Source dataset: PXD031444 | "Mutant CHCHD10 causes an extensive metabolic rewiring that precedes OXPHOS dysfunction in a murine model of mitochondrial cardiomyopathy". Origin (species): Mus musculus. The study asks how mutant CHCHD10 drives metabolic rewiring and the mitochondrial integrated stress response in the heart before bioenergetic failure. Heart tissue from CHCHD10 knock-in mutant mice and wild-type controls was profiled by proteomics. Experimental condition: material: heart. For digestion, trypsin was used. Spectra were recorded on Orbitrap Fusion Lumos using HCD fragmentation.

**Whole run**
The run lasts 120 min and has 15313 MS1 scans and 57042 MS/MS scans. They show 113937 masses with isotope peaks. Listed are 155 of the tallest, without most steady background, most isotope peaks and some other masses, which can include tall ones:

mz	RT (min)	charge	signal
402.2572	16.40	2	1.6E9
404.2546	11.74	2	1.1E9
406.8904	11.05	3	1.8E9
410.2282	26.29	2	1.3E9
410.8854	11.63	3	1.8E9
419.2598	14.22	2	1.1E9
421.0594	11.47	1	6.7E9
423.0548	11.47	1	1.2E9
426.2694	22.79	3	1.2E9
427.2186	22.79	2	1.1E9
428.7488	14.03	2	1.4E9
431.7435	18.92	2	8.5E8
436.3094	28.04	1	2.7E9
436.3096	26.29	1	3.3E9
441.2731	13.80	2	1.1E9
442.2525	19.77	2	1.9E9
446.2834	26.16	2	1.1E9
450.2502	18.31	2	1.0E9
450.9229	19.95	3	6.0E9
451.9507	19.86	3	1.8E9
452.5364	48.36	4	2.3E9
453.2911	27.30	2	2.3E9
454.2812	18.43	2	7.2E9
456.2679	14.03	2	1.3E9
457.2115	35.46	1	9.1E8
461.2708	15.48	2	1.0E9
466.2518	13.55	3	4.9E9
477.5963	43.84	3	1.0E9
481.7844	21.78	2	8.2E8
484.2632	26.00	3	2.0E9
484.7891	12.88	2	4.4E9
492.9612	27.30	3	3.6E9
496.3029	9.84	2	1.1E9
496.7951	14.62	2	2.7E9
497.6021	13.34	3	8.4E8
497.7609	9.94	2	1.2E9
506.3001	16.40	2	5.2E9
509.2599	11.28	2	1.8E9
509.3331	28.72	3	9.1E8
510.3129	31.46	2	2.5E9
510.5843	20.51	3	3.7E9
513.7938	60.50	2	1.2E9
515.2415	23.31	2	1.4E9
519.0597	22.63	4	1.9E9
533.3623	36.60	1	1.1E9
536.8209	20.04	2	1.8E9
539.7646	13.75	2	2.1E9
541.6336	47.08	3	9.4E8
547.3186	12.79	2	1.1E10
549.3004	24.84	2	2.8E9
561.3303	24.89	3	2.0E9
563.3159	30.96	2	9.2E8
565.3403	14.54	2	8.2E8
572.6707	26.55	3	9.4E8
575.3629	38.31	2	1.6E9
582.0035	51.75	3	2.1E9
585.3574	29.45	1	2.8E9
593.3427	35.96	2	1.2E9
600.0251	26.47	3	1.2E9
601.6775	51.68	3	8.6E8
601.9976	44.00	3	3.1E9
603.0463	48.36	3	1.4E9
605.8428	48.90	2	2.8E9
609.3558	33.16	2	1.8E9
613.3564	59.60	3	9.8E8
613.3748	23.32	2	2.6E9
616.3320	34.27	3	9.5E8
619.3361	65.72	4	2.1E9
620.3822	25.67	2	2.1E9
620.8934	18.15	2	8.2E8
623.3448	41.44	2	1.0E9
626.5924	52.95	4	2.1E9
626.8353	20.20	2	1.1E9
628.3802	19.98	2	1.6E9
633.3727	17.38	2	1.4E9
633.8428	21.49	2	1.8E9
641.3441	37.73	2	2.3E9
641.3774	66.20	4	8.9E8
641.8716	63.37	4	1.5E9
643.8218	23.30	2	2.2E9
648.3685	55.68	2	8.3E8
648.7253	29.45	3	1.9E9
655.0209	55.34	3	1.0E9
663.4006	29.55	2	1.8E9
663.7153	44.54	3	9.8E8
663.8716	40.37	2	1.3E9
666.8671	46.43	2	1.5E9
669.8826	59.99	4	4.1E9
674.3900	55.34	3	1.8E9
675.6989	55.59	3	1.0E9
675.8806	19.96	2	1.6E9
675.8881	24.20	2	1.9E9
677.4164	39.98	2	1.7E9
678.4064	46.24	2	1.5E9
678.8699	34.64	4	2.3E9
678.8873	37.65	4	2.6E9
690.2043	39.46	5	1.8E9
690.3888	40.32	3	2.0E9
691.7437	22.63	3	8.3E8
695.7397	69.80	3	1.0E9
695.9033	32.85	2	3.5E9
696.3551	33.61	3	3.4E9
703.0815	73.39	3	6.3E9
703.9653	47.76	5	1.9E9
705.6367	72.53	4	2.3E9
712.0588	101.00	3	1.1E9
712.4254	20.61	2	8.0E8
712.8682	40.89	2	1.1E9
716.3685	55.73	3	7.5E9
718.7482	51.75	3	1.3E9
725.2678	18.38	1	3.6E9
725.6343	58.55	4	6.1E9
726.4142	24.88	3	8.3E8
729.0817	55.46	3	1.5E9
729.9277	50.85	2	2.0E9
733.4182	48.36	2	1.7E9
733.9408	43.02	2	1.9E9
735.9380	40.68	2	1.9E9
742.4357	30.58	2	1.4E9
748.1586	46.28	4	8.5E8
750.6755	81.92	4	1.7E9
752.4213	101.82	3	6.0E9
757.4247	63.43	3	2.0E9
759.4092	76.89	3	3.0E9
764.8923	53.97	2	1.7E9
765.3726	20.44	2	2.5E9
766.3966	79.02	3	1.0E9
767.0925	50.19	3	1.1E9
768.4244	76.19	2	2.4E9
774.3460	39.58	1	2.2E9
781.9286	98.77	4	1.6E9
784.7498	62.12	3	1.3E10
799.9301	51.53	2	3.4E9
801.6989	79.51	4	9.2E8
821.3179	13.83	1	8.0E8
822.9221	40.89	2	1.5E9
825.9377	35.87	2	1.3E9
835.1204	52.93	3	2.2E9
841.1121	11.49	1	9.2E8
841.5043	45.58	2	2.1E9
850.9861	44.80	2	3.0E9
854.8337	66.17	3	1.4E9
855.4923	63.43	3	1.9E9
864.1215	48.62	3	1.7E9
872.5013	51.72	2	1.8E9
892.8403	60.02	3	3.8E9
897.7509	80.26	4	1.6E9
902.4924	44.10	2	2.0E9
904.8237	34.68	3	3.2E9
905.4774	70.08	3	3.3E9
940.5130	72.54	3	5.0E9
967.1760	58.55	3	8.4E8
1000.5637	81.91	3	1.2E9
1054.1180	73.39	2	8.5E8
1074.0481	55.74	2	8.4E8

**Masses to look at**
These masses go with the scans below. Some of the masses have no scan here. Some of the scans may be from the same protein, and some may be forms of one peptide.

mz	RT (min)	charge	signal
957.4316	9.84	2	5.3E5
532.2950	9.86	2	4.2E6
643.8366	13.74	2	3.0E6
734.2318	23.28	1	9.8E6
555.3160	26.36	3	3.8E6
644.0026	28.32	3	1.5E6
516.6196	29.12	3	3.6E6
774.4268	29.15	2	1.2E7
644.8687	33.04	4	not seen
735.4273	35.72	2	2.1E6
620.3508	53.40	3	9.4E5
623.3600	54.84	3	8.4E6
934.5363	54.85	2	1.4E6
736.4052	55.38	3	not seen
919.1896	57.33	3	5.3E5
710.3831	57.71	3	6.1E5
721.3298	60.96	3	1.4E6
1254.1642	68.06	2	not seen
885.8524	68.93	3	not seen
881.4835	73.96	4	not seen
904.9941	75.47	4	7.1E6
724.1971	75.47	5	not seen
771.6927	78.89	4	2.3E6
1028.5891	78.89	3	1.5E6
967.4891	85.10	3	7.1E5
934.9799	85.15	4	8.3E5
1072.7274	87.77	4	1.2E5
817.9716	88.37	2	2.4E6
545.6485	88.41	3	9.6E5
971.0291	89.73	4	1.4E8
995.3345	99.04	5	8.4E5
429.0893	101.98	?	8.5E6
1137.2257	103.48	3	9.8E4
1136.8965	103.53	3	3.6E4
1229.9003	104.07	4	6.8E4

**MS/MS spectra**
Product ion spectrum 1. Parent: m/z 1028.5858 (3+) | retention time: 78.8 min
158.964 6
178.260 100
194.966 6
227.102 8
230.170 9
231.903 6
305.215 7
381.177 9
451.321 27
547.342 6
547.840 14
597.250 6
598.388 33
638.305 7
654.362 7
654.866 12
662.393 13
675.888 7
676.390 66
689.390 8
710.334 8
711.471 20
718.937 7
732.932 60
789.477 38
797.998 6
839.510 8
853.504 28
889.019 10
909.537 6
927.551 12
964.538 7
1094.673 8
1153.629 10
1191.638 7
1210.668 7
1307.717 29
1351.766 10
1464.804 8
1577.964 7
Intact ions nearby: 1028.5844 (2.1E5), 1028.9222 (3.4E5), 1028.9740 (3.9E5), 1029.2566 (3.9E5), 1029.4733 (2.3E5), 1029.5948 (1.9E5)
Leading candidate: (tmtpro)-ELK(tmtpro)DQELIQAPGPESELFK(tmtpro) (99%)
From: Microtubule-associated protein (Map4, A0A0G2JFH2)
Peak labels: 676.39 is b6 2+, 732.93 is b7 2+, 789.48 is b8 2+, 598.39 is y2, 1307.72 is y9, 853.50 is b9 2+, 451.32 is y1, 711.47 is y3, 547.84 is b4 2+, 927.55 is y5, 889.02 is b10 2+, 1351.77 is b6, 381.18 is int(PGPE), 1094.67 is b4, 227.10 is int(PE), 654.36 is y9 2+, 305.22 is cleaved tag, 1210.67 is y8, 547.34 is b2, 597.25 is int(PGPESE), 909.54 is y5-H2O

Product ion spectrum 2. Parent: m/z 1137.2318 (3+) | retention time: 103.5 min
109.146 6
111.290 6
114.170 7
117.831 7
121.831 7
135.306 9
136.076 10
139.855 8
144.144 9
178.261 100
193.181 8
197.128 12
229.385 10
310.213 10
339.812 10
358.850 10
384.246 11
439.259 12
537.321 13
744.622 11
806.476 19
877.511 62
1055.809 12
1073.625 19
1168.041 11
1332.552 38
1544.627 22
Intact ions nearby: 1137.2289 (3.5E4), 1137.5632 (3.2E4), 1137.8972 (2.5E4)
Leading candidate: (tmtpro)-SFPVAAPVLC(cam)IEYIPDPEEEAEGAEESR at M+1 (60%) / something unlisted (40%)
From: Rho guanine nucleotide exchange factor 10-like protein (Arhgef10l, A2AWP8), if the peptide is right
Peak labels: 877.51 is b6, 1332.55 is y12, 1544.63 is y14, 806.48 is b5, 1073.63 is b8, 136.08 is imm. Y, 310.21 is int(PVL)

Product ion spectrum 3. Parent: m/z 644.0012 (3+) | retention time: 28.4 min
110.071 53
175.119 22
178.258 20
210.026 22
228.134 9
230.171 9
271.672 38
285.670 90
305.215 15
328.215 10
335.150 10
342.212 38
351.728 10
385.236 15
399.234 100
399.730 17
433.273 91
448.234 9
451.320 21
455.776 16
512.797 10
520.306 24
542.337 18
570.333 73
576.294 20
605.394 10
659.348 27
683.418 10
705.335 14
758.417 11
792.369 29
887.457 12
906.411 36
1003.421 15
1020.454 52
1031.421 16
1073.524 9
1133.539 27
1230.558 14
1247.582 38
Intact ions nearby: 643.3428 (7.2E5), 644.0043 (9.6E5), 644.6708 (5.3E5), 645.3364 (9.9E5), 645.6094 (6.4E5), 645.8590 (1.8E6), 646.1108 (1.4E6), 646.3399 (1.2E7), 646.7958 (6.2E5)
Leading candidate: (tmtpro)-QHLNLNNSEQLC(cam)R (99%)
From: Phosphatidylserine lipase ABHD16A (Abhd16a, Q9Z1Q2)
Peak labels: 399.23 is b4 2+, 433.27 is b1, 285.67 is b2 2+, 570.33 is b2, 110.07 is imm. H, 1020.45 is y8, 1247.58 is y10, 342.21 is b3 2+, 906.41 is y7, 792.37 is y6, 1133.54 is y9, 175.12 is y1, 576.29 is y4, 542.34 is a2, 455.78 is b5 2+, 305.22 is cleaved tag, 1003.42 is y8-NH3, 705.34 is y5, 1230.56 is y10-NH3, 512.80 is b6 2+, 683.42 is b3, 335.15 is y2, 228.13 is int(LN), 448.23 is y3

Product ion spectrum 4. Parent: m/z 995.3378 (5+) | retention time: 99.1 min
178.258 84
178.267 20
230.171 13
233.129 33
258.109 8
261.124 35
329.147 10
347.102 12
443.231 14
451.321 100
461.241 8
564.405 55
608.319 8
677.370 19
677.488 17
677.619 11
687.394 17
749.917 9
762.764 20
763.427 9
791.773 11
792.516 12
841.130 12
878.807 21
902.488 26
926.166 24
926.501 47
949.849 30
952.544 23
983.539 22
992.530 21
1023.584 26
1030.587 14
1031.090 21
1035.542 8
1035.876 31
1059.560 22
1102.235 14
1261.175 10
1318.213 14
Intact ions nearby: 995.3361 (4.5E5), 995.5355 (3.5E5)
Leading candidate: (tmtpro)-TSDSK(tmtpro)EEIK(tmtpro)EPESFNAAAQEAEAPYISIAC(cam)DLIK(tmtpro) at M+1 (75%) / (tmtpro)-TSDSK(tmtpro)EEIK(tmtpro)EPESFN(deam)AAAQEAEAPYISIAC(cam)DLIK(tmtpro) (10%) / something unlisted (15%)
The extra dalton could be deamidation or an isotope peak.
From: Reticulon-4 (Rtn4, Q99P72)
Peak labels under the best match: 451.32 is y1, 564.41 is y2, 926.50 is b17 3+ isotope, 261.12 is int(PY), 233.13 is int(PY-CO), 1035.88 is b20 3+ isotope, 949.85 is b18 3+, 902.49 is b16 3+, 1023.58 is y6, 926.17 is b17 3+, 952.54 is y5, 992.53 is b19 3+, 1031.09 is b10 2+ isotope, 878.81 is b15 3+, 762.76 is b12 3+, 687.39 is b10 3+, 677.49 is y3, 1102.24 is b22 3+, 1030.59 is b10 2+, 347.10 is int(AC(cam)D), 792.52 is y4, 791.77 is b13 3+, 329.15 is int(AQE), 749.92 is b8 2+, 608.32 is b3, 461.24 is int(PYIS), 258.11 is int(QE), 1035.54 is b20 3+

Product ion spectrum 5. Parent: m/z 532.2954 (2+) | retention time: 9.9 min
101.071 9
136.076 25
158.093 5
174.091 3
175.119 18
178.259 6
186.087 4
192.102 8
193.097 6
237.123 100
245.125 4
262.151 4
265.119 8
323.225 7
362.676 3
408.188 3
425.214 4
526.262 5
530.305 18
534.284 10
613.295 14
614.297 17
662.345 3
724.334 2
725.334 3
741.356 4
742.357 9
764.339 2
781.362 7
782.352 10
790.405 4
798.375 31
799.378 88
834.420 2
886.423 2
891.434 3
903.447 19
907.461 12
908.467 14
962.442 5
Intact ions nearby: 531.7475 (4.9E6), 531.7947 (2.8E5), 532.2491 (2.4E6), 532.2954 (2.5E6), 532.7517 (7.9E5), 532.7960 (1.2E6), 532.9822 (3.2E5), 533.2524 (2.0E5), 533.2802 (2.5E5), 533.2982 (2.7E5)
Leading candidate: (tmtpro)-GGDQQVR (90%)
From: Branched-chain-amino-acid aminotransferase, mitochondrial (Bcat2, O35855)
Peak labels: 530.31 is y4, 175.12 is y1, 534.28 is b3, 101.07 is imm. Q, 158.09 is y1-NH3, 790.41 is b5, 662.35 is b4

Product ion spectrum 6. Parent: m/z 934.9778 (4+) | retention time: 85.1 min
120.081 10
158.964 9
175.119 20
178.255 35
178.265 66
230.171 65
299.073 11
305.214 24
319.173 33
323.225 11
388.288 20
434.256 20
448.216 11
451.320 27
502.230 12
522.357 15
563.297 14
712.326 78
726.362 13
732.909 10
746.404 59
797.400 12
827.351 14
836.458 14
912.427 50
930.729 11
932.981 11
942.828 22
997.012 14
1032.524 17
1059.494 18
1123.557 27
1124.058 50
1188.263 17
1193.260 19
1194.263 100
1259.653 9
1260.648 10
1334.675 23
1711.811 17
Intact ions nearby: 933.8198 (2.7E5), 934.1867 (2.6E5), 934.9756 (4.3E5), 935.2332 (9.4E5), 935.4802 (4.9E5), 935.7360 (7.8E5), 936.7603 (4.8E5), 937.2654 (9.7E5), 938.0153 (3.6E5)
Leading candidate: (tmtpro)-EEYADFK(tmtpro)PFEQAWEVK(tmtpro)DTYEGSR (99%)
From: Reticulon-4 (Rtn4, Q99P72)
Peak labels: 712.33 is y6, 746.40 is b7 2+, 912.43 is b5, 1124.06 is y16 2+ isotope, 319.17 is y3, 1123.56 is y16 2+, 305.21 is cleaved tag, 175.12 is y1, 434.26 is b1, 1059.49 is b6, 1188.26 is b22 3+, 1032.52 is b12 2+, 997.01 is b11 2+, 563.30 is b2, 827.35 is y7, 726.36 is b3, 797.40 is b4, 502.23 is int(PFEQ), 448.22 is y4, 932.98 is b10 2+, 930.73 is precursor-NH3 4+, 1260.65 is y8 isotope, 120.08 is imm. F, 1259.65 is y8

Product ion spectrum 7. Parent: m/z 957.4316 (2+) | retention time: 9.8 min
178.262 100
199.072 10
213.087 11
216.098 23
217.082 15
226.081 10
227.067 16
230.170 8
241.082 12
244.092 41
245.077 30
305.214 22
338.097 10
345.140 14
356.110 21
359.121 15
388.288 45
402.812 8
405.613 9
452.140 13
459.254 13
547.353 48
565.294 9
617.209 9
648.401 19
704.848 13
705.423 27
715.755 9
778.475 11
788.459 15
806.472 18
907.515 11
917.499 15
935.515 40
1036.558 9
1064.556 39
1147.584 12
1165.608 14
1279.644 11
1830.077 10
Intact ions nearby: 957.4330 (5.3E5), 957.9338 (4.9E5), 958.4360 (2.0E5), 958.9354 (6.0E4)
Leading candidate: K(tmtpro)NTGTEETNEEDEN (99%)
From: Guanylate cyclase soluble subunit beta-1 (Gucy1b1, O54865)
Peak labels: 547.35 is b2, 244.09 is y2-H2O, 935.52 is b6, 1064.56 is b7, 245.08 is y2-NH3, 705.42 is b4, 216.10 is int(NT), 305.21 is cleaved tag, 648.40 is b3, 806.47 is b5, 359.12 is y3-H2O, 788.46 is b5-H2O, 917.50 is b6-H2O, 345.14 is int(ETN), 1165.61 is b8, 704.85 is b10 2+, 1147.58 is b8-H2O, 778.48 is a5, 907.52 is a6, 1279.64 is b9, 617.21 is y5-H2O, 1036.56 is a7

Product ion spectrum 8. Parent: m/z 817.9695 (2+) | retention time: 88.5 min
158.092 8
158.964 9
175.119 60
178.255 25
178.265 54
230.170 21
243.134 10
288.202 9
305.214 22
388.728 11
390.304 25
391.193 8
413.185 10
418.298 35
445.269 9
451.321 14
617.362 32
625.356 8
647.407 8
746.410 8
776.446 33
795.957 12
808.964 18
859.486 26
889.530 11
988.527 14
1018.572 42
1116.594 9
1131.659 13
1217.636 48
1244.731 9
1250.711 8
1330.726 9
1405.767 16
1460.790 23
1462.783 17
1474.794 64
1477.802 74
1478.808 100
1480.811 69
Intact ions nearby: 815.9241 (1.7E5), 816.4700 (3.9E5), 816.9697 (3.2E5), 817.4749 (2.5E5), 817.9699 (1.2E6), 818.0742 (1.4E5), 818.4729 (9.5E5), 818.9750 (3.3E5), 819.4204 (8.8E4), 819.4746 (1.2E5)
Leading candidate: (tmtpro)-LTQELEILTDR (99%)
From: Guanylate cyclase soluble subunit beta-1 (Gucy1b1, O54865)
Peak labels: 175.12 is y1, 1217.64 is y10, 1018.57 is b6, 418.30 is b1, 776.45 is b4, 617.36 is y5, 859.49 is y7, 390.30 is a1, 305.21 is cleaved tag, 808.96 is precursor-H2O 2+, 988.53 is y8, 1131.66 is b7, 889.53 is b5, 243.13 is int(EL), 1116.59 is y9, 1244.73 is b8, 158.09 is y1-NH3, 746.41 is y6, 647.41 is b3, 391.19 is y3

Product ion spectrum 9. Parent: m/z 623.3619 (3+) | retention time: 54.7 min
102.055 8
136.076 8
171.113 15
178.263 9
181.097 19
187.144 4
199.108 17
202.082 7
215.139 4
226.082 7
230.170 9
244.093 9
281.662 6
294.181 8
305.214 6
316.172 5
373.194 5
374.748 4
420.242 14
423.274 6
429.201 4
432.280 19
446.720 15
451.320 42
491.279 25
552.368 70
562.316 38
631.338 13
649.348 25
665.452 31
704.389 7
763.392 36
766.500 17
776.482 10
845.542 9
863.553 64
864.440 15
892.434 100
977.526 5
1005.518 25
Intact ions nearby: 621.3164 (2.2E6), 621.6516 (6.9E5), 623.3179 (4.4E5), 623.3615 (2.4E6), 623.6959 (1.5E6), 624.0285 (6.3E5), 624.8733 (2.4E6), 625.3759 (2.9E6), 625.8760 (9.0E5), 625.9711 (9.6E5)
Leading candidate: (tmtpro)-DAASNEIPTLTK(tmtpro) (99%)
From: Reticulon-4 (Rtn4, Q99P72)
Peak labels: 892.43 is b6, 552.37 is y2, 863.55 is y5, 451.32 is y1, 562.32 is b3, 763.39 is b5, 665.45 is y3, 1005.52 is b7, 649.35 is b4, 491.28 is b2, 181.10 is int(PT-H2O), 432.28 is y5 2+, 766.50 is y4, 199.11 is int(PT), 171.11 is int(PT-CO), 864.44 is a6, 420.24 is b1, 631.34 is b4-H2O, 244.09 is int(NE), 845.54 is y5-H2O, 102.06 is imm. E, 226.08 is int(NE-H2O), 202.08 is int(SN), 305.21 is cleaved tag, 423.27 is y5-H2O 2+, 977.53 is a7, 187.14 is int(TL-CO), 374.75 is y4-H2O 2+, 215.14 is int(TL)

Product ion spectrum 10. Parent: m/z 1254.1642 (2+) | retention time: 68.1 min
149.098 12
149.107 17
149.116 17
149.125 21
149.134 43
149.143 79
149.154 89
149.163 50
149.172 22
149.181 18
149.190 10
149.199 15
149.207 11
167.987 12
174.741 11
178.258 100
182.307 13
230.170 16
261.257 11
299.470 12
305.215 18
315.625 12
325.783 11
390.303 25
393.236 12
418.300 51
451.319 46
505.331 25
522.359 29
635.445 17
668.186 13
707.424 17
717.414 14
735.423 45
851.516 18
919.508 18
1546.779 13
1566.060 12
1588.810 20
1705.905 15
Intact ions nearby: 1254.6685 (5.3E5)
Leading candidate: (tmtpro)-LSTEPSPEFSNYSEIAK(tmtpro) (99%)
From: Reticulon-4 (Rtn4, Q99P72)
Peak labels: 418.30 is b1, 451.32 is y1, 735.42 is b4, 522.36 is y2, 390.30 is a1, 505.33 is b2, 1588.81 is y11, 851.52 is y5, 305.22 is cleaved tag, 919.51 is b6, 635.45 is y3, 707.42 is a4, 717.41 is b4-H2O

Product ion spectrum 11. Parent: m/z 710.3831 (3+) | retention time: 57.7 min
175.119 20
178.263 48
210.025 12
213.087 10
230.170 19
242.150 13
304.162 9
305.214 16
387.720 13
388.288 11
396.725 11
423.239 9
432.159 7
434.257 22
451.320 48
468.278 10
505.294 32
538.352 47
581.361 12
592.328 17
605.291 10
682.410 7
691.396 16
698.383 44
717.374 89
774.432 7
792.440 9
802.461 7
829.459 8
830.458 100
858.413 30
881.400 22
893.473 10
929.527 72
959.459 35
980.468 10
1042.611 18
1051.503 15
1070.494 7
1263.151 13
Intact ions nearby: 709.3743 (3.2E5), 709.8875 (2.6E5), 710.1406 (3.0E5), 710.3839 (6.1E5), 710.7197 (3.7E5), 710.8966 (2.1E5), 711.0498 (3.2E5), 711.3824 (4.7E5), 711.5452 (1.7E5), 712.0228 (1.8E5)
Leading candidate: (tmtpro)-EAPDLVLQTC(cam)C(cam)SK(tmtpro) (99%)
From: von Willebrand factor (Vwf, Q8CIZ8)
Peak labels: 830.46 is b5, 717.37 is b4, 929.53 is b6, 451.32 is y1, 538.35 is y2, 698.38 is y3, 959.46 is y5, 505.29 is b2, 858.41 is y4, 434.26 is b1, 1042.61 is b7, 305.21 is cleaved tag, 242.15 is int(LQ), 213.09 is int(PD), 802.46 is a5, 1070.49 is y6-NH3
Probable co-eluting peptide: (tmtpro)-SAEVTAGSAAVFEAETER (3+, m/z 710.36): 175.12 is y1, 304.16 is y2, 592.33 is b3, 605.29 is y5, 691.40 is b4, 792.44 is b5, 881.40 is y7, 980.47 is y8, 1051.50 is y9

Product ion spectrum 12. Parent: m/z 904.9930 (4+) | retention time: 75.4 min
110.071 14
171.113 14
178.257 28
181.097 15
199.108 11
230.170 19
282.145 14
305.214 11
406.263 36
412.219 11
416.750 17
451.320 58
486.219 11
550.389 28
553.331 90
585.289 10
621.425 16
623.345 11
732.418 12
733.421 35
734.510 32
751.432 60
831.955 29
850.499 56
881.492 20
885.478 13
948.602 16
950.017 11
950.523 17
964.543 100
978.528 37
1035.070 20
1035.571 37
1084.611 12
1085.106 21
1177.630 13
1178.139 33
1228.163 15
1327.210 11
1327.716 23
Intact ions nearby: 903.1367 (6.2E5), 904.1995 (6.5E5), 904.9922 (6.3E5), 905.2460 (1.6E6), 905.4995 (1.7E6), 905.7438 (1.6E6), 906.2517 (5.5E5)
Leading candidate: (tmtpro)-TFPTVNPTTGEVIGHVAEGDRADVDLAVK(tmtpro) (99%)
From: Aldehyde dehydrogenase X, mitochondrial (Aldh1b1, Q9CZS1)
Peak labels: 964.54 is b6, 553.33 is b2, 751.43 is b4, 451.32 is y1, 850.50 is b5, 978.53 is y16 2+, 1035.57 is y17 2+ isotope, 406.26 is b1, 733.42 is b4-H2O, 1178.14 is y20 2+ isotope, 734.51 is y4, 831.96 is y13 2+, 550.39 is y2, 1327.72 is y23 2+ isotope, 1085.11 is y18 2+ isotope, 881.49 is y14 2+, 1035.07 is y17 2+, 950.52 is y15 2+ isotope, 948.60 is y6, 621.43 is y3, 181.10 is int(PT-H2O), 1228.16 is y21 2+, 110.07 is imm. H, 171.11 is int(IG), 1177.63 is y20 2+, 1084.61 is y18 2+, 950.02 is y15 2+, 199.11 is int(PT), 412.22 is int(PTVN), 305.21 is cleaved tag, 486.22 is int(PTTGE), 1327.21 is y23 2+, 585.29 is int(PTTGEV)

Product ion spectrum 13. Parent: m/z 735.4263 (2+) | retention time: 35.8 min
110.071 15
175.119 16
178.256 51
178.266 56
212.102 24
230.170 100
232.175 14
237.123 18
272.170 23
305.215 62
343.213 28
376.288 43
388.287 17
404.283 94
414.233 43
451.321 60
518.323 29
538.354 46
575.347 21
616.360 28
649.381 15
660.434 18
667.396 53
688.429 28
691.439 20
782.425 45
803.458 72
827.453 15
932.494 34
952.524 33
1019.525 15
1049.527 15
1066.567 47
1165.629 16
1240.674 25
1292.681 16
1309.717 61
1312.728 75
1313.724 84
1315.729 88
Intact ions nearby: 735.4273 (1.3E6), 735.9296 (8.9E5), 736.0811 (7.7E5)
Leading candidate: (tmtpro)-VNGLDESK(tmtpro) (99%)
From: Unconventional myosin-Ib (Myo1b, P46735)
Peak labels: 404.28 is b1, 803.46 is b5, 305.22 is cleaved tag, 451.32 is y1, 667.40 is y3, 1066.57 is y7, 538.35 is y2, 782.43 is y4, 376.29 is a1, 932.49 is b6, 952.52 is y6, 518.32 is b2, 688.43 is b4, 575.35 is b3, 660.43 is a4, 1019.53 is b7, 649.38 is y3-H2O, 1049.53 is y7-NH3

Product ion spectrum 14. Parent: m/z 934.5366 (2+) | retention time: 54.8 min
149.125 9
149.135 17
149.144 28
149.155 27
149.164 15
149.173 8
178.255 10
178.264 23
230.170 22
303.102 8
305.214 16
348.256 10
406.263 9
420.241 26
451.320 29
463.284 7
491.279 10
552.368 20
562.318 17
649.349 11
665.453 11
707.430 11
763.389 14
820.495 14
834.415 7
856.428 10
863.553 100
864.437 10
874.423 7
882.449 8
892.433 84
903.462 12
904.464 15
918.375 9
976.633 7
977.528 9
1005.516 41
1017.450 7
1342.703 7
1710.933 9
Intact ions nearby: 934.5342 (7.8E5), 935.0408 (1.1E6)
Same neutral mass as scan 9, at another charge and at about the same time. The peaks in common include that scan's b4, b5, b6, b7, y1, y2, y3 and y5.
Leading candidate: (tmtpro)-DAASNEIPTLTK(tmtpro) (99%)
From: Reticulon-4 (Rtn4, Q99P72)
Peak labels: 863.55 is y5, 892.43 is b6, 1005.52 is b7, 451.32 is y1, 420.24 is b1, 552.37 is y2, 562.32 is b3, 305.21 is cleaved tag, 763.39 is b5, 665.45 is y3, 649.35 is b4, 491.28 is b2, 864.44 is a6, 977.53 is a7, 463.28 is a2, 976.63 is y6, 874.42 is b6-H2O

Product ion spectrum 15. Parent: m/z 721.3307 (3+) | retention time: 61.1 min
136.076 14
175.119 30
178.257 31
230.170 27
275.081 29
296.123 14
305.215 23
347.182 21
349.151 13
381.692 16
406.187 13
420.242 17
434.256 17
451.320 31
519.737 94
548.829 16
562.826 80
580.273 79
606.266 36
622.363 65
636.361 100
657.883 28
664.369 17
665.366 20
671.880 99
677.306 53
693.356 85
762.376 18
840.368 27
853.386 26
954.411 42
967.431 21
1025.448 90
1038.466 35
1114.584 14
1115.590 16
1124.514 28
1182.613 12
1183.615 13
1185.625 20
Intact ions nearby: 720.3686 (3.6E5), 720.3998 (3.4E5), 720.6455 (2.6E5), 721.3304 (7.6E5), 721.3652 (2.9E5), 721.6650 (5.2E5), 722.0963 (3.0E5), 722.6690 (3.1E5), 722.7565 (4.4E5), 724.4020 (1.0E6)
Leading candidate: (tmtpro)-DC(cam)LC(cam)NAVANYAAEC(cam)AR (99%)
From: von Willebrand factor (Vwf, Q8CIZ8)
Peak labels: 1025.45 is y9, 693.36 is b3, 580.27 is b2, 677.31 is y6, 954.41 is y8, 606.27 is y5, 1038.47 is b6, 175.12 is y1, 275.08 is int(C(cam)N), 1124.51 is y10, 840.37 is y7, 853.39 is b4, 305.22 is cleaved tag, 967.43 is b5, 665.37 is a3, 420.24 is b1, 136.08 is imm. Y, 349.15 is int(ANY), 406.19 is y3

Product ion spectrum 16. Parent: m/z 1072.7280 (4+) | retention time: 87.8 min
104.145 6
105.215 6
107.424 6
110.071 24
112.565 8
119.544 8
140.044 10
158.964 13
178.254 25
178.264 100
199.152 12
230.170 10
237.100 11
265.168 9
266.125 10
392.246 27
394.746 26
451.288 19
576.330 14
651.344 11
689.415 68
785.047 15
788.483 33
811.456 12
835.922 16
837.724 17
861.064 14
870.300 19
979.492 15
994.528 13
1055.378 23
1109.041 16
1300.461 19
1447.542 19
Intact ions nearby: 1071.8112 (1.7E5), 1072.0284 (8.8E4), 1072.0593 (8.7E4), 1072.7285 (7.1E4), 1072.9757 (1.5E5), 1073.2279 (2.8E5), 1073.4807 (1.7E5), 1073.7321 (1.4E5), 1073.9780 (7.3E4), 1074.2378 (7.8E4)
Leading candidate: (tmtpro)-SPSIVLADADMEHAVDQC(cam)HEALFFNMGQC(cam)C(cam)C(cam)AGSR (90%)
From: Aldehyde dehydrogenase X, mitochondrial (Aldh1b1, Q9CZS1)
Peak labels: 689.42 is b4, 788.48 is b5, 392.25 is b1, 110.07 is imm. H, 1055.38 is y9, 1300.46 is y11, 1447.54 is y12, 870.30 is y7, 835.92 is b13 2+, 861.06 is b21 3+, 576.33 is b3

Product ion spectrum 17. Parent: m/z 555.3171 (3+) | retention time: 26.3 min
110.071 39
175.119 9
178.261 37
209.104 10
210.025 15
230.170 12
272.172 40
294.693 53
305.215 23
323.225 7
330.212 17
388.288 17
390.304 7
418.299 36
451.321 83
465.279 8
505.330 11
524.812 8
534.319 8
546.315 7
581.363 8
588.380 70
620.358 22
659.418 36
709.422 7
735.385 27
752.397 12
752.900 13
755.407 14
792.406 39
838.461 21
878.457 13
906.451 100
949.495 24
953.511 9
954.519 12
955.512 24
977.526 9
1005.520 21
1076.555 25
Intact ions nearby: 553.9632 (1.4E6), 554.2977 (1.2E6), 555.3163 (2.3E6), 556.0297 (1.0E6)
Leading candidate: (tmtpro)-LSDDGNVAHK(tmtpro) (99%)
From: Microtubule-associated protein (Map4, A0A0G2JFH2)
Peak labels: 906.45 is b6, 451.32 is y1, 588.38 is y2, 294.69 is y2 2+, 110.07 is imm. H, 792.41 is b5, 659.42 is y3, 418.30 is b1, 735.39 is b4, 1076.56 is b8, 305.22 is cleaved tag, 620.36 is b3, 1005.52 is b7, 330.21 is y3 2+, 878.46 is a6, 505.33 is b2, 209.10 is int(AH), 977.53 is a7, 465.28 is y6 2+, 390.30 is a1

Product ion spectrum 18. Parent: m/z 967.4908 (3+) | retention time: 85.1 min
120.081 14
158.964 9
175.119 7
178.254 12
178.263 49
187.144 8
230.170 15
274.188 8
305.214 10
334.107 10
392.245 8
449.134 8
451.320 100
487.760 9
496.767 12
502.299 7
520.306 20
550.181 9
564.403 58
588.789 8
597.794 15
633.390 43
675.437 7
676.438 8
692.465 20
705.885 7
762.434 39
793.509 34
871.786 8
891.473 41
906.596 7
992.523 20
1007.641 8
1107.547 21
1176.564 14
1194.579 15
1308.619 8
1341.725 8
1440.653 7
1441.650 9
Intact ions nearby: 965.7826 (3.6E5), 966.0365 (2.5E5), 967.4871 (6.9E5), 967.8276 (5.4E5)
Leading candidate: unassigned
Seems to contain ions of: (tmtpro)-SQIEETDSMDFSSMTLTQIK(tmtpro) (3+, m/z 967.16): 451.32 is y1, 520.31 is b2, 564.40 is y2, 633.39 is b3, 692.47 is y3, 762.43 is b4, 793.51 is y4, 891.47 is b5, 906.60 is y5, 992.52 is b6, 1007.64 is y6, 1107.55 is b7, 1194.58 is b8, 1440.65 is b10

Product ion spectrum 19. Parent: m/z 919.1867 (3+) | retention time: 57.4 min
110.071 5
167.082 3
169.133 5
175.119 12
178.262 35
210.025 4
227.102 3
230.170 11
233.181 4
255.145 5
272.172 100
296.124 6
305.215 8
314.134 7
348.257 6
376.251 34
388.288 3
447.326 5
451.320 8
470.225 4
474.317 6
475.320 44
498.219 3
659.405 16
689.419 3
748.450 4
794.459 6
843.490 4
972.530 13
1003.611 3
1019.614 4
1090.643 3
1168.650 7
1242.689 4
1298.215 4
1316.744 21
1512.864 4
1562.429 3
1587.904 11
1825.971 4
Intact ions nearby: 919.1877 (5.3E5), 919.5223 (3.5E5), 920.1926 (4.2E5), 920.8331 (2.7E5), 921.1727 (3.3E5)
Leading candidate: (tmtpro)-AVPSPSEPVPESGVVSIK(tmtpro)DPR (90%)
From: Microtubule-associated protein (Map4, A0A0G2JFH2)
Peak labels: 272.17 is y2, 475.32 is b2, 376.25 is b1, 659.41 is b4, 972.53 is b7, 175.12 is y1, 1587.90 is y12, 305.22 is cleaved tag, 314.13 is int(PSE), 1168.65 is b9, 794.46 is y12 2+, 348.26 is a1, 296.12 is int(PSE-H2O), 447.33 is a2, 255.15 is y2-NH3, 1019.61 is y6, 748.45 is int(SIK(tmtpro)D), 843.49 is b6, 1242.69 is b19 2+, 470.23 is int(PESGV), 227.10 is int(EP), 498.22 is int(PSPSE)

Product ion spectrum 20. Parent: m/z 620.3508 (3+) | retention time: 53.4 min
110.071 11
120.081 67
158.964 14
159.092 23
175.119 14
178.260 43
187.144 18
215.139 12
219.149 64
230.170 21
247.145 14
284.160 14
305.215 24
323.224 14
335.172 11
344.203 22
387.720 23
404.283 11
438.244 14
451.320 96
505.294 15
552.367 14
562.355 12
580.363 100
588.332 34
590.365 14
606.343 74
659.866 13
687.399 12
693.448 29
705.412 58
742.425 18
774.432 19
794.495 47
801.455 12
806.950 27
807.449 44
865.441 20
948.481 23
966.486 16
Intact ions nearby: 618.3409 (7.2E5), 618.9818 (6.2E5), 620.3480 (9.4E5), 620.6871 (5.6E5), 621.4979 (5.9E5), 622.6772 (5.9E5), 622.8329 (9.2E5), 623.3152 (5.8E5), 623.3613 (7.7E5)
Leading candidate: (tmtpro)-EATVC(cam)TVTLEK(tmtpro) (90%)
From: Pro-interleukin-16 (Il16, O54824)
Peak labels: 580.36 is y2, 451.32 is y1, 606.34 is b3, 705.41 is b4, 794.50 is y4, 588.33 is b3-H2O, 693.45 is y3, 305.22 is cleaved tag, 948.48 is b6-H2O, 865.44 is b5, 187.14 is int(TL-CO), 966.49 is b6, 505.29 is b2, 562.36 is y2-H2O, 687.40 is b4-H2O, 215.14 is int(TL)

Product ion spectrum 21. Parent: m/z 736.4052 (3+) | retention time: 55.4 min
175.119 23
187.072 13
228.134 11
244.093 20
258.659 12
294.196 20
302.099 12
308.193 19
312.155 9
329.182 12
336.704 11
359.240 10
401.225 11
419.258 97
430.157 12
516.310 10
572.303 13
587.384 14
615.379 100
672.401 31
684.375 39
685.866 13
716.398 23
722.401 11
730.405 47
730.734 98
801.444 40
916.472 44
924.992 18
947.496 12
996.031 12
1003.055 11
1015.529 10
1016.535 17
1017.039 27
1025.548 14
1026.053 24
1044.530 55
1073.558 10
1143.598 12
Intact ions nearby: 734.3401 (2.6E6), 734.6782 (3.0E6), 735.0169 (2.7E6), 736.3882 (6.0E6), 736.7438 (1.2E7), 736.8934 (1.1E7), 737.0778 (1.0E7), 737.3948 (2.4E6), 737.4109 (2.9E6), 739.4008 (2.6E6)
Leading candidate: unidentified

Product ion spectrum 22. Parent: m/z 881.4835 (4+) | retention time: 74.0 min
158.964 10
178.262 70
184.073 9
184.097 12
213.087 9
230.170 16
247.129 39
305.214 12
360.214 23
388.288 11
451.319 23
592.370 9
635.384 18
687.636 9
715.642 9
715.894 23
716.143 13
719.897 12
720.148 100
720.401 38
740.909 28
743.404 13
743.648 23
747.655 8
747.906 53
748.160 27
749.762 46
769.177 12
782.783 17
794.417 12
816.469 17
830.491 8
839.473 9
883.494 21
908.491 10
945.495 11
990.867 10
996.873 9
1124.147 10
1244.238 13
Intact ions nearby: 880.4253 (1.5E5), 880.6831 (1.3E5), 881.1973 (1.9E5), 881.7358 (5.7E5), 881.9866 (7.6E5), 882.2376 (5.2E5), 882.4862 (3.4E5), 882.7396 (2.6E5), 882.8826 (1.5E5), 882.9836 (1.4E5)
Leading candidate: no confident match

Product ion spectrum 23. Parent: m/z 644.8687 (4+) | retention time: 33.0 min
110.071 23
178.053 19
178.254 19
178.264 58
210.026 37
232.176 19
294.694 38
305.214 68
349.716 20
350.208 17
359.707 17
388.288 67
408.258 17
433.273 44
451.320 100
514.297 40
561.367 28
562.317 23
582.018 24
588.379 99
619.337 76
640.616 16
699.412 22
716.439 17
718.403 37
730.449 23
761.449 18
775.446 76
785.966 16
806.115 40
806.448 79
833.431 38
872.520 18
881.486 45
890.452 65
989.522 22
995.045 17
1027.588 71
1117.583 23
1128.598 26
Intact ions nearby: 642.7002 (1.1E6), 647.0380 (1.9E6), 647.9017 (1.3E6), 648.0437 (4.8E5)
Leading candidate: (tmtpro)-QEGVDGVQK(tmtpro)PDVQHK(tmtpro) (90%)
From: Alpha-1B-glycoprotein (A1bg, Q19LI2)
Peak labels: 451.32 is y1, 588.38 is y2, 619.34 is b3, 775.45 is b9 2+, 1027.59 is y6, 305.21 is cleaved tag, 890.45 is b6, 881.49 is b11 2+, 433.27 is b1, 514.30 is y6 2+, 833.43 is b5, 294.69 is y2 2+, 718.40 is b4, 561.37 is int(QK(tmtpro)), 582.02 is y10 3+, 110.07 is imm. H, 730.45 is y7 2+, 1117.58 is b8, 562.32 is b2, 989.52 is b7, 699.41 is y3-NH3, 872.52 is y10 2+, 350.21 is y3-NH3 2+, 408.26 is y4 2+, 995.05 is b13 2+, 716.44 is y3, 640.62 is precursor-NH3 4+, 785.97 is y8-NH3 2+

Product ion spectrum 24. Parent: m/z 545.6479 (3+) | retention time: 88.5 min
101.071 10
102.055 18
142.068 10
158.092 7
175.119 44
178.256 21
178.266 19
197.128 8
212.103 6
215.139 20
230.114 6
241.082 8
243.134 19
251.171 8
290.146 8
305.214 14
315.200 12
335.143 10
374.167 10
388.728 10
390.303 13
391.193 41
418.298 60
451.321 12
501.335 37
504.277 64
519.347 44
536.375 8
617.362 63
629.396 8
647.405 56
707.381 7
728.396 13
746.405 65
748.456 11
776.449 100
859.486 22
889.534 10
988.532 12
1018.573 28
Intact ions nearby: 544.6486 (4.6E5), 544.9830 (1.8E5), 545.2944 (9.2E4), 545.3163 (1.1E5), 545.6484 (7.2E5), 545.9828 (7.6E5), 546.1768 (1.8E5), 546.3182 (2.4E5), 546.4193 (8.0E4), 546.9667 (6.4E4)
The same neutral mass as scan 8, at another charge and at about the same time. Recurring here: that scan's b5, b6, y1, y3, y5, y6, y7 and y8.
Leading candidate: (tmtpro)-LTQELEILTDR (99%)
From: Guanylate cyclase soluble subunit beta-1 (Gucy1b1, O54865)
Peak labels: 776.45 is b4, 746.41 is y6, 504.28 is y4, 617.36 is y5, 418.30 is b1, 647.41 is b3, 175.12 is y1, 519.35 is b2, 391.19 is y3, 501.34 is b2-H2O, 1018.57 is b6, 859.49 is y7, 215.14 is int(LT), 243.13 is int(EL), 102.06 is imm. E, 305.21 is cleaved tag, 728.40 is y6-H2O, 390.30 is a1, 988.53 is y8, 748.46 is a4, 374.17 is y3-NH3, 101.07 is imm. Q, 889.53 is b5, 197.13 is int(LT-H2O), 629.40 is b3-H2O, 290.15 is y2, 158.09 is y1-NH3, 212.10 is int(TQ-H2O), 230.11 is int(TQ)

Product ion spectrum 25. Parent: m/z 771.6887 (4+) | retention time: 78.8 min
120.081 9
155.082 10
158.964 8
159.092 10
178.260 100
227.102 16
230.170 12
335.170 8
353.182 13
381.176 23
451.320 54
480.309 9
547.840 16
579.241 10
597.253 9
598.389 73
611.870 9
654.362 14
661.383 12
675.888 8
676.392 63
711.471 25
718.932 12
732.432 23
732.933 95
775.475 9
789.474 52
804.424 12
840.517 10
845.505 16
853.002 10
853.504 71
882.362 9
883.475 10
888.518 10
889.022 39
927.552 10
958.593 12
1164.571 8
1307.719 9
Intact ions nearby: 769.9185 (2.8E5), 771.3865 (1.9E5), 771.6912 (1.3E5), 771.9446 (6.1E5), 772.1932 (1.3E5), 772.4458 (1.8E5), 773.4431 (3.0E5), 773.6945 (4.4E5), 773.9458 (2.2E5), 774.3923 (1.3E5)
Same neutral mass as scan 1, in a different charge state and at about the same time. Shared peaks include that scan's b9 2+, b10 2+, y1, y2, y3, y5, y9 and y9 2+.
Leading candidate: (tmtpro)-ELK(tmtpro)DQELIQAPGPESELFK(tmtpro) (90%)
From: Microtubule-associated protein (Map4, A0A0G2JFH2)
Peak labels: 732.93 is b7 2+, 598.39 is y2, 853.50 is b9 2+, 676.39 is b6 2+, 451.32 is y1, 789.47 is b8 2+, 889.02 is b10 2+, 711.47 is y3, 381.18 is int(PGPE), 227.10 is int(PE), 547.84 is b4 2+, 654.36 is y9 2+, 155.08 is int(PG), 840.52 is y4, 927.55 is y5, 120.08 is imm. F, 597.25 is int(PGPESE), 1307.72 is y9, 611.87 is b5 2+

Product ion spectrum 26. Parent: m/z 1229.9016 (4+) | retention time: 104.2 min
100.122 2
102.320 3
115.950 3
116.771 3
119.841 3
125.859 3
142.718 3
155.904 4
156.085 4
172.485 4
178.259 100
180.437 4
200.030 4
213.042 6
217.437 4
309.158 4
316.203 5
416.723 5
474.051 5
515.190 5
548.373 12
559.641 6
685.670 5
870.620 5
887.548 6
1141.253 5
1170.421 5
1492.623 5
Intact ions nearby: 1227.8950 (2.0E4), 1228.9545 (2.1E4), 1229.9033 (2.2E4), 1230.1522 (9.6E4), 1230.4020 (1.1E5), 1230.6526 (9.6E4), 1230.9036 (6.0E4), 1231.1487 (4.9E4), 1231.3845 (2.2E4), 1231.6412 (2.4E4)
Leading candidate: no peptide assigned

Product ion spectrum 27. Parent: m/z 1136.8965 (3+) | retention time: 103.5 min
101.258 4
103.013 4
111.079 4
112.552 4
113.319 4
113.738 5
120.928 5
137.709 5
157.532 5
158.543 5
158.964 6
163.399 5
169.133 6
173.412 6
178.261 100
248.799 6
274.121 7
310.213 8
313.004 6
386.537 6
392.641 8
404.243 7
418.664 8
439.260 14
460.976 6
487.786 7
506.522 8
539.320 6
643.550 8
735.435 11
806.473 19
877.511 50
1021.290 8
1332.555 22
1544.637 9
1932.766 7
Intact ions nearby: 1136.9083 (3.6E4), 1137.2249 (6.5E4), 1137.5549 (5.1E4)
Leading candidate: (tmtpro)-SFPVAAPVLC(cam)IEYIPDPEEEAEGAEESR (60%) / something unlisted (40%)
From: Rho guanine nucleotide exchange factor 10-like protein (Arhgef10l, A2AWP8), if the peptide is right
Peak labels: 877.51 is b6, 1332.56 is y12, 806.47 is b5, 735.44 is b4, 1544.64 is y14, 310.21 is int(PVL), 539.32 is b2

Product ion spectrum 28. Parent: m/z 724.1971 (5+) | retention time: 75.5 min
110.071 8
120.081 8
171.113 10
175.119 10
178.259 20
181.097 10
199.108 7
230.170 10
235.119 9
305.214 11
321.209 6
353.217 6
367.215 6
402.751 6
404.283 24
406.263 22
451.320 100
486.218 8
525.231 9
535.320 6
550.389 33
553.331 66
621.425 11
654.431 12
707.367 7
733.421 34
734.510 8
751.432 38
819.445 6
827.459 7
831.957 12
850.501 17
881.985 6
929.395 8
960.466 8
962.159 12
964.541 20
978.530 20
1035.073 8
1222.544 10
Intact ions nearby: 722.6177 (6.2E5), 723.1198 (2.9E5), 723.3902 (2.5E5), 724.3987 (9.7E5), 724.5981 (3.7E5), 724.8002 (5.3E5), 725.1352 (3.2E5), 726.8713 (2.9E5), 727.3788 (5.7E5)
The same neutral mass as scan 12, in a different charge state and at about the same time. Shared peaks include scan 12's b6, y1, y2, y3, y4, y13 2+, y16 2+ and y17 2+.
Leading candidate: (tmtpro)-TFPTVNPTTGEVIGHVAEGDRADVDLAVK(tmtpro) (90%)
From: Aldehyde dehydrogenase X, mitochondrial (Aldh1b1, Q9CZS1)
Peak labels: 451.32 is y1, 553.33 is b2, 751.43 is b4, 733.42 is b4-H2O, 550.39 is y2, 406.26 is b1, 978.53 is y16 2+, 964.54 is b6, 850.50 is b5, 831.96 is y13 2+, 305.21 is cleaved tag, 621.43 is y3, 171.11 is int(IG), 181.10 is int(PT-H2O), 110.07 is imm. H, 1035.07 is y17 2+, 120.08 is imm. F, 734.51 is y4, 486.22 is int(PTTGE), 199.11 is int(PT), 535.32 is b2-H2O

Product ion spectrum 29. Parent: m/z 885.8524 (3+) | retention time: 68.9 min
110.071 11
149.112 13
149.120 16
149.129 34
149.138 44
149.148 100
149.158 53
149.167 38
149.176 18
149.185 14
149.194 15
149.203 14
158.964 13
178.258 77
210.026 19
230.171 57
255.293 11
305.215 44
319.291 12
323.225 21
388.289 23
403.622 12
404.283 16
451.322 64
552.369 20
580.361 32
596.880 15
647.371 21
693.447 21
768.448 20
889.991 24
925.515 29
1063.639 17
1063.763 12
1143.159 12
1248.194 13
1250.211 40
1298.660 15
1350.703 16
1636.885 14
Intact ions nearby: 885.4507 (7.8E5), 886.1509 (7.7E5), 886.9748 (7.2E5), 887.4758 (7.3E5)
Leading candidate: (tmtpro)-VNELK(tmtpro)LDDNEALIEK(tmtpro) (99%)
From: Signal recognition particle subunit SRP54 (Srp54, P14576)
Peak labels: 451.32 is y1, 305.22 is cleaved tag, 580.36 is y2, 925.52 is b11 2+, 889.99 is b10 2+, 647.37 is b3, 693.45 is y3, 768.45 is b8 2+, 1350.70 is y9, 404.28 is b1, 596.88 is b5 2+

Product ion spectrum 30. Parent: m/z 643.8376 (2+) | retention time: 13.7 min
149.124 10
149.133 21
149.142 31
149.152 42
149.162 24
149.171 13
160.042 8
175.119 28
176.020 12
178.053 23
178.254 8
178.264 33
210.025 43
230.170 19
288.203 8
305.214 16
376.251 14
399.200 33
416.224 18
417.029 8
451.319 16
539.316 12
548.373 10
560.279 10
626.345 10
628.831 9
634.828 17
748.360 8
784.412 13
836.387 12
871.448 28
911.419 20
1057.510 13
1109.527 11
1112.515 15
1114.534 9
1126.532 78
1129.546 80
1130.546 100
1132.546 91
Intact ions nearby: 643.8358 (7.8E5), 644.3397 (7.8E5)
Leading candidate: (tmtpro)-AYSTGSPGSR (99%)
From: Rho family-interacting cell polarization regulator 1 (Ripor1, Q68FE6)
Peak labels: 399.20 is y4-NH3, 871.45 is b6, 175.12 is y1, 911.42 is y9, 416.22 is y4, 634.83 is precursor-H2O 2+, 305.21 is cleaved tag, 376.25 is b1, 784.41 is b5, 539.32 is b2, 560.28 is y6, 626.35 is b3, 748.36 is y8

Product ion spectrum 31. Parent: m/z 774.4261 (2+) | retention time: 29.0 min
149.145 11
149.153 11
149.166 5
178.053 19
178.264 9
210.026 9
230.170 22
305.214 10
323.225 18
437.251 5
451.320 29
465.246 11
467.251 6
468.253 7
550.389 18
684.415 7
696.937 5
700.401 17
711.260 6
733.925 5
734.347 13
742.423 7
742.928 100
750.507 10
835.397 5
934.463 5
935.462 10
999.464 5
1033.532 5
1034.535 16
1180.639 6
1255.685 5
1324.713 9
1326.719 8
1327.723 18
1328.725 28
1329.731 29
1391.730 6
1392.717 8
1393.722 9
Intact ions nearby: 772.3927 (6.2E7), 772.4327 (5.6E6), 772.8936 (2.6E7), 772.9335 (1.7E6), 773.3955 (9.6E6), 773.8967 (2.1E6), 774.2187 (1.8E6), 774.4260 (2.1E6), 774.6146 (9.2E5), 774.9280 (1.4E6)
Leading candidate: (tmtpro)-C(cam)M(ox)ADTVVK(tmtpro) (90%)
From: MICOS complex subunit Mic10 (Micos10, Q7TNS2)
Peak labels: 451.32 is y1, 550.39 is y2, 734.35 is b4-CH4SO, 465.25 is b1, 305.21 is cleaved tag, 750.51 is y4, 742.42 is precursor-CH4SO 2+, 1033.53 is b7-CH4SO, 437.25 is a1, 835.40 is b5-CH4SO, 934.46 is b6-CH4SO

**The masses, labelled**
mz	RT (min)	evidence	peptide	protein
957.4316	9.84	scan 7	K(tmtpro)NTGTEETNEEDEN	Gucy1b1
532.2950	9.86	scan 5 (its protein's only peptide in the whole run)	(tmtpro)-GGDQQVR	Bcat2 (rests on one peptide)
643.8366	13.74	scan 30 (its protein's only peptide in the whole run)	(tmtpro)-AYSTGSPGSR	Ripor1 (rests on one peptide)
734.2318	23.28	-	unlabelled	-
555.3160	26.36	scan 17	(tmtpro)-LSDDGNVAHK(tmtpro)	Map4
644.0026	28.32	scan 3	(tmtpro)-QHLNLNNSEQLC(cam)R	Abhd16a
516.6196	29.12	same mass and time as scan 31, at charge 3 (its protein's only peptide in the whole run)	(tmtpro)-C(cam)M(ox)ADTVVK(tmtpro)	Micos10 (rests on one peptide)
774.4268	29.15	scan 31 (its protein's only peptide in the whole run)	(tmtpro)-C(cam)M(ox)ADTVVK(tmtpro)	Micos10 (rests on one peptide)
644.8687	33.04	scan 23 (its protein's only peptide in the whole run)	(tmtpro)-QEGVDGVQK(tmtpro)PDVQHK(tmtpro)	A1bg (rests on one peptide)
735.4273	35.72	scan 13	(tmtpro)-VNGLDESK(tmtpro)	Myo1b
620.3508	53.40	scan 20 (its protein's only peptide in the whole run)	(tmtpro)-EATVC(cam)TVTLEK(tmtpro)	Il16 (rests on one peptide)
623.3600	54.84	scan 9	(tmtpro)-DAASNEIPTLTK(tmtpro)	Rtn4
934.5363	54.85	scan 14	(tmtpro)-DAASNEIPTLTK(tmtpro)	Rtn4
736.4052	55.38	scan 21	unlabelled	-
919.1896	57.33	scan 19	(tmtpro)-AVPSPSEPVPESGVVSIK(tmtpro)DPR	Map4
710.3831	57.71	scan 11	(tmtpro)-EAPDLVLQTC(cam)C(cam)SK(tmtpro)	Vwf
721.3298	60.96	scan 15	(tmtpro)-DC(cam)LC(cam)NAVANYAAEC(cam)AR	Vwf
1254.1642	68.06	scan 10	(tmtpro)-LSTEPSPEFSNYSEIAK(tmtpro)	Rtn4
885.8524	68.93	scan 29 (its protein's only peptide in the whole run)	(tmtpro)-VNELK(tmtpro)LDDNEALIEK(tmtpro)	Srp54 (rests on one peptide)
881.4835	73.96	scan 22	unlabelled	-
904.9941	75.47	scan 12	(tmtpro)-TFPTVNPTTGEVIGHVAEGDRADVDLAVK(tmtpro)	Aldh1b1
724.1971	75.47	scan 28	(tmtpro)-TFPTVNPTTGEVIGHVAEGDRADVDLAVK(tmtpro)	Aldh1b1
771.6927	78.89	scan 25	(tmtpro)-ELK(tmtpro)DQELIQAPGPESELFK(tmtpro)	Map4
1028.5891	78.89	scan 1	(tmtpro)-ELK(tmtpro)DQELIQAPGPESELFK(tmtpro)	Map4
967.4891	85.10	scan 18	unlabelled	-
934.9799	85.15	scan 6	(tmtpro)-EEYADFK(tmtpro)PFEQAWEVK(tmtpro)DTYEGSR	Rtn4
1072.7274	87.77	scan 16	(tmtpro)-SPSIVLADADMEHAVDQC(cam)HEALFFNMGQC(cam)C(cam)C(cam)AGSR	Aldh1b1
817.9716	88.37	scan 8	(tmtpro)-LTQELEILTDR	Gucy1b1
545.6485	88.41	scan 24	(tmtpro)-LTQELEILTDR	Gucy1b1
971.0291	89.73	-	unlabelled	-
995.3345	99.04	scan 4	(tmtpro)-TSDSK(tmtpro)EEIK(tmtpro)EPESFNAAAQEAEAPYISIAC(cam)DLIK(tmtpro) at M+1 (uncertain)	Rtn4
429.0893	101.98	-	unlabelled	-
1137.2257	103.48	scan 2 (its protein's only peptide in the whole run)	(tmtpro)-SFPVAAPVLC(cam)IEYIPDPEEEAEGAEESR at M+1 (uncertain)	Arhgef10l, if the peptide is right (rests on one peptide)
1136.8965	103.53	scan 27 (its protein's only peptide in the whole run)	(tmtpro)-SFPVAAPVLC(cam)IEYIPDPEEEAEGAEESR (uncertain)	Arhgef10l, if the peptide is right (rests on one peptide)
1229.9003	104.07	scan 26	unlabelled	-

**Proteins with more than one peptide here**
- Scans 1, 17, 19 and 25: 3 peptides of Microtubule-associated protein (Map4, A0A0G2JFH2). These scans cover residues 367-385, 427-447 and 577-586 of its 1441 residues.
- Scans 4, 6, 9, 10 and 14: 4 peptides of Reticulon-4 (Rtn4, Q99P72). These scans cover residues 365-387, 648-681, 685-701 and 789-800 of its 1162 residues.
- Scans 7, 8 and 24: 2 peptides of Guanylate cyclase soluble subunit beta-1 (Gucy1b1, O54865). These scans cover residues 365-375 and 607-620 of its 620 residues.
- Scans 11 and 15: 2 peptides of von Willebrand factor (Vwf, Q8CIZ8). These scans cover residues 620-635 and 1660-1672 of its 2813 residues.
- Scans 12, 16 and 28: 2 peptides of Aldehyde dehydrogenase X, mitochondrial (Aldh1b1, Q9CZS1). These scans cover residues 55-83 and 292-326 of its 519 residues.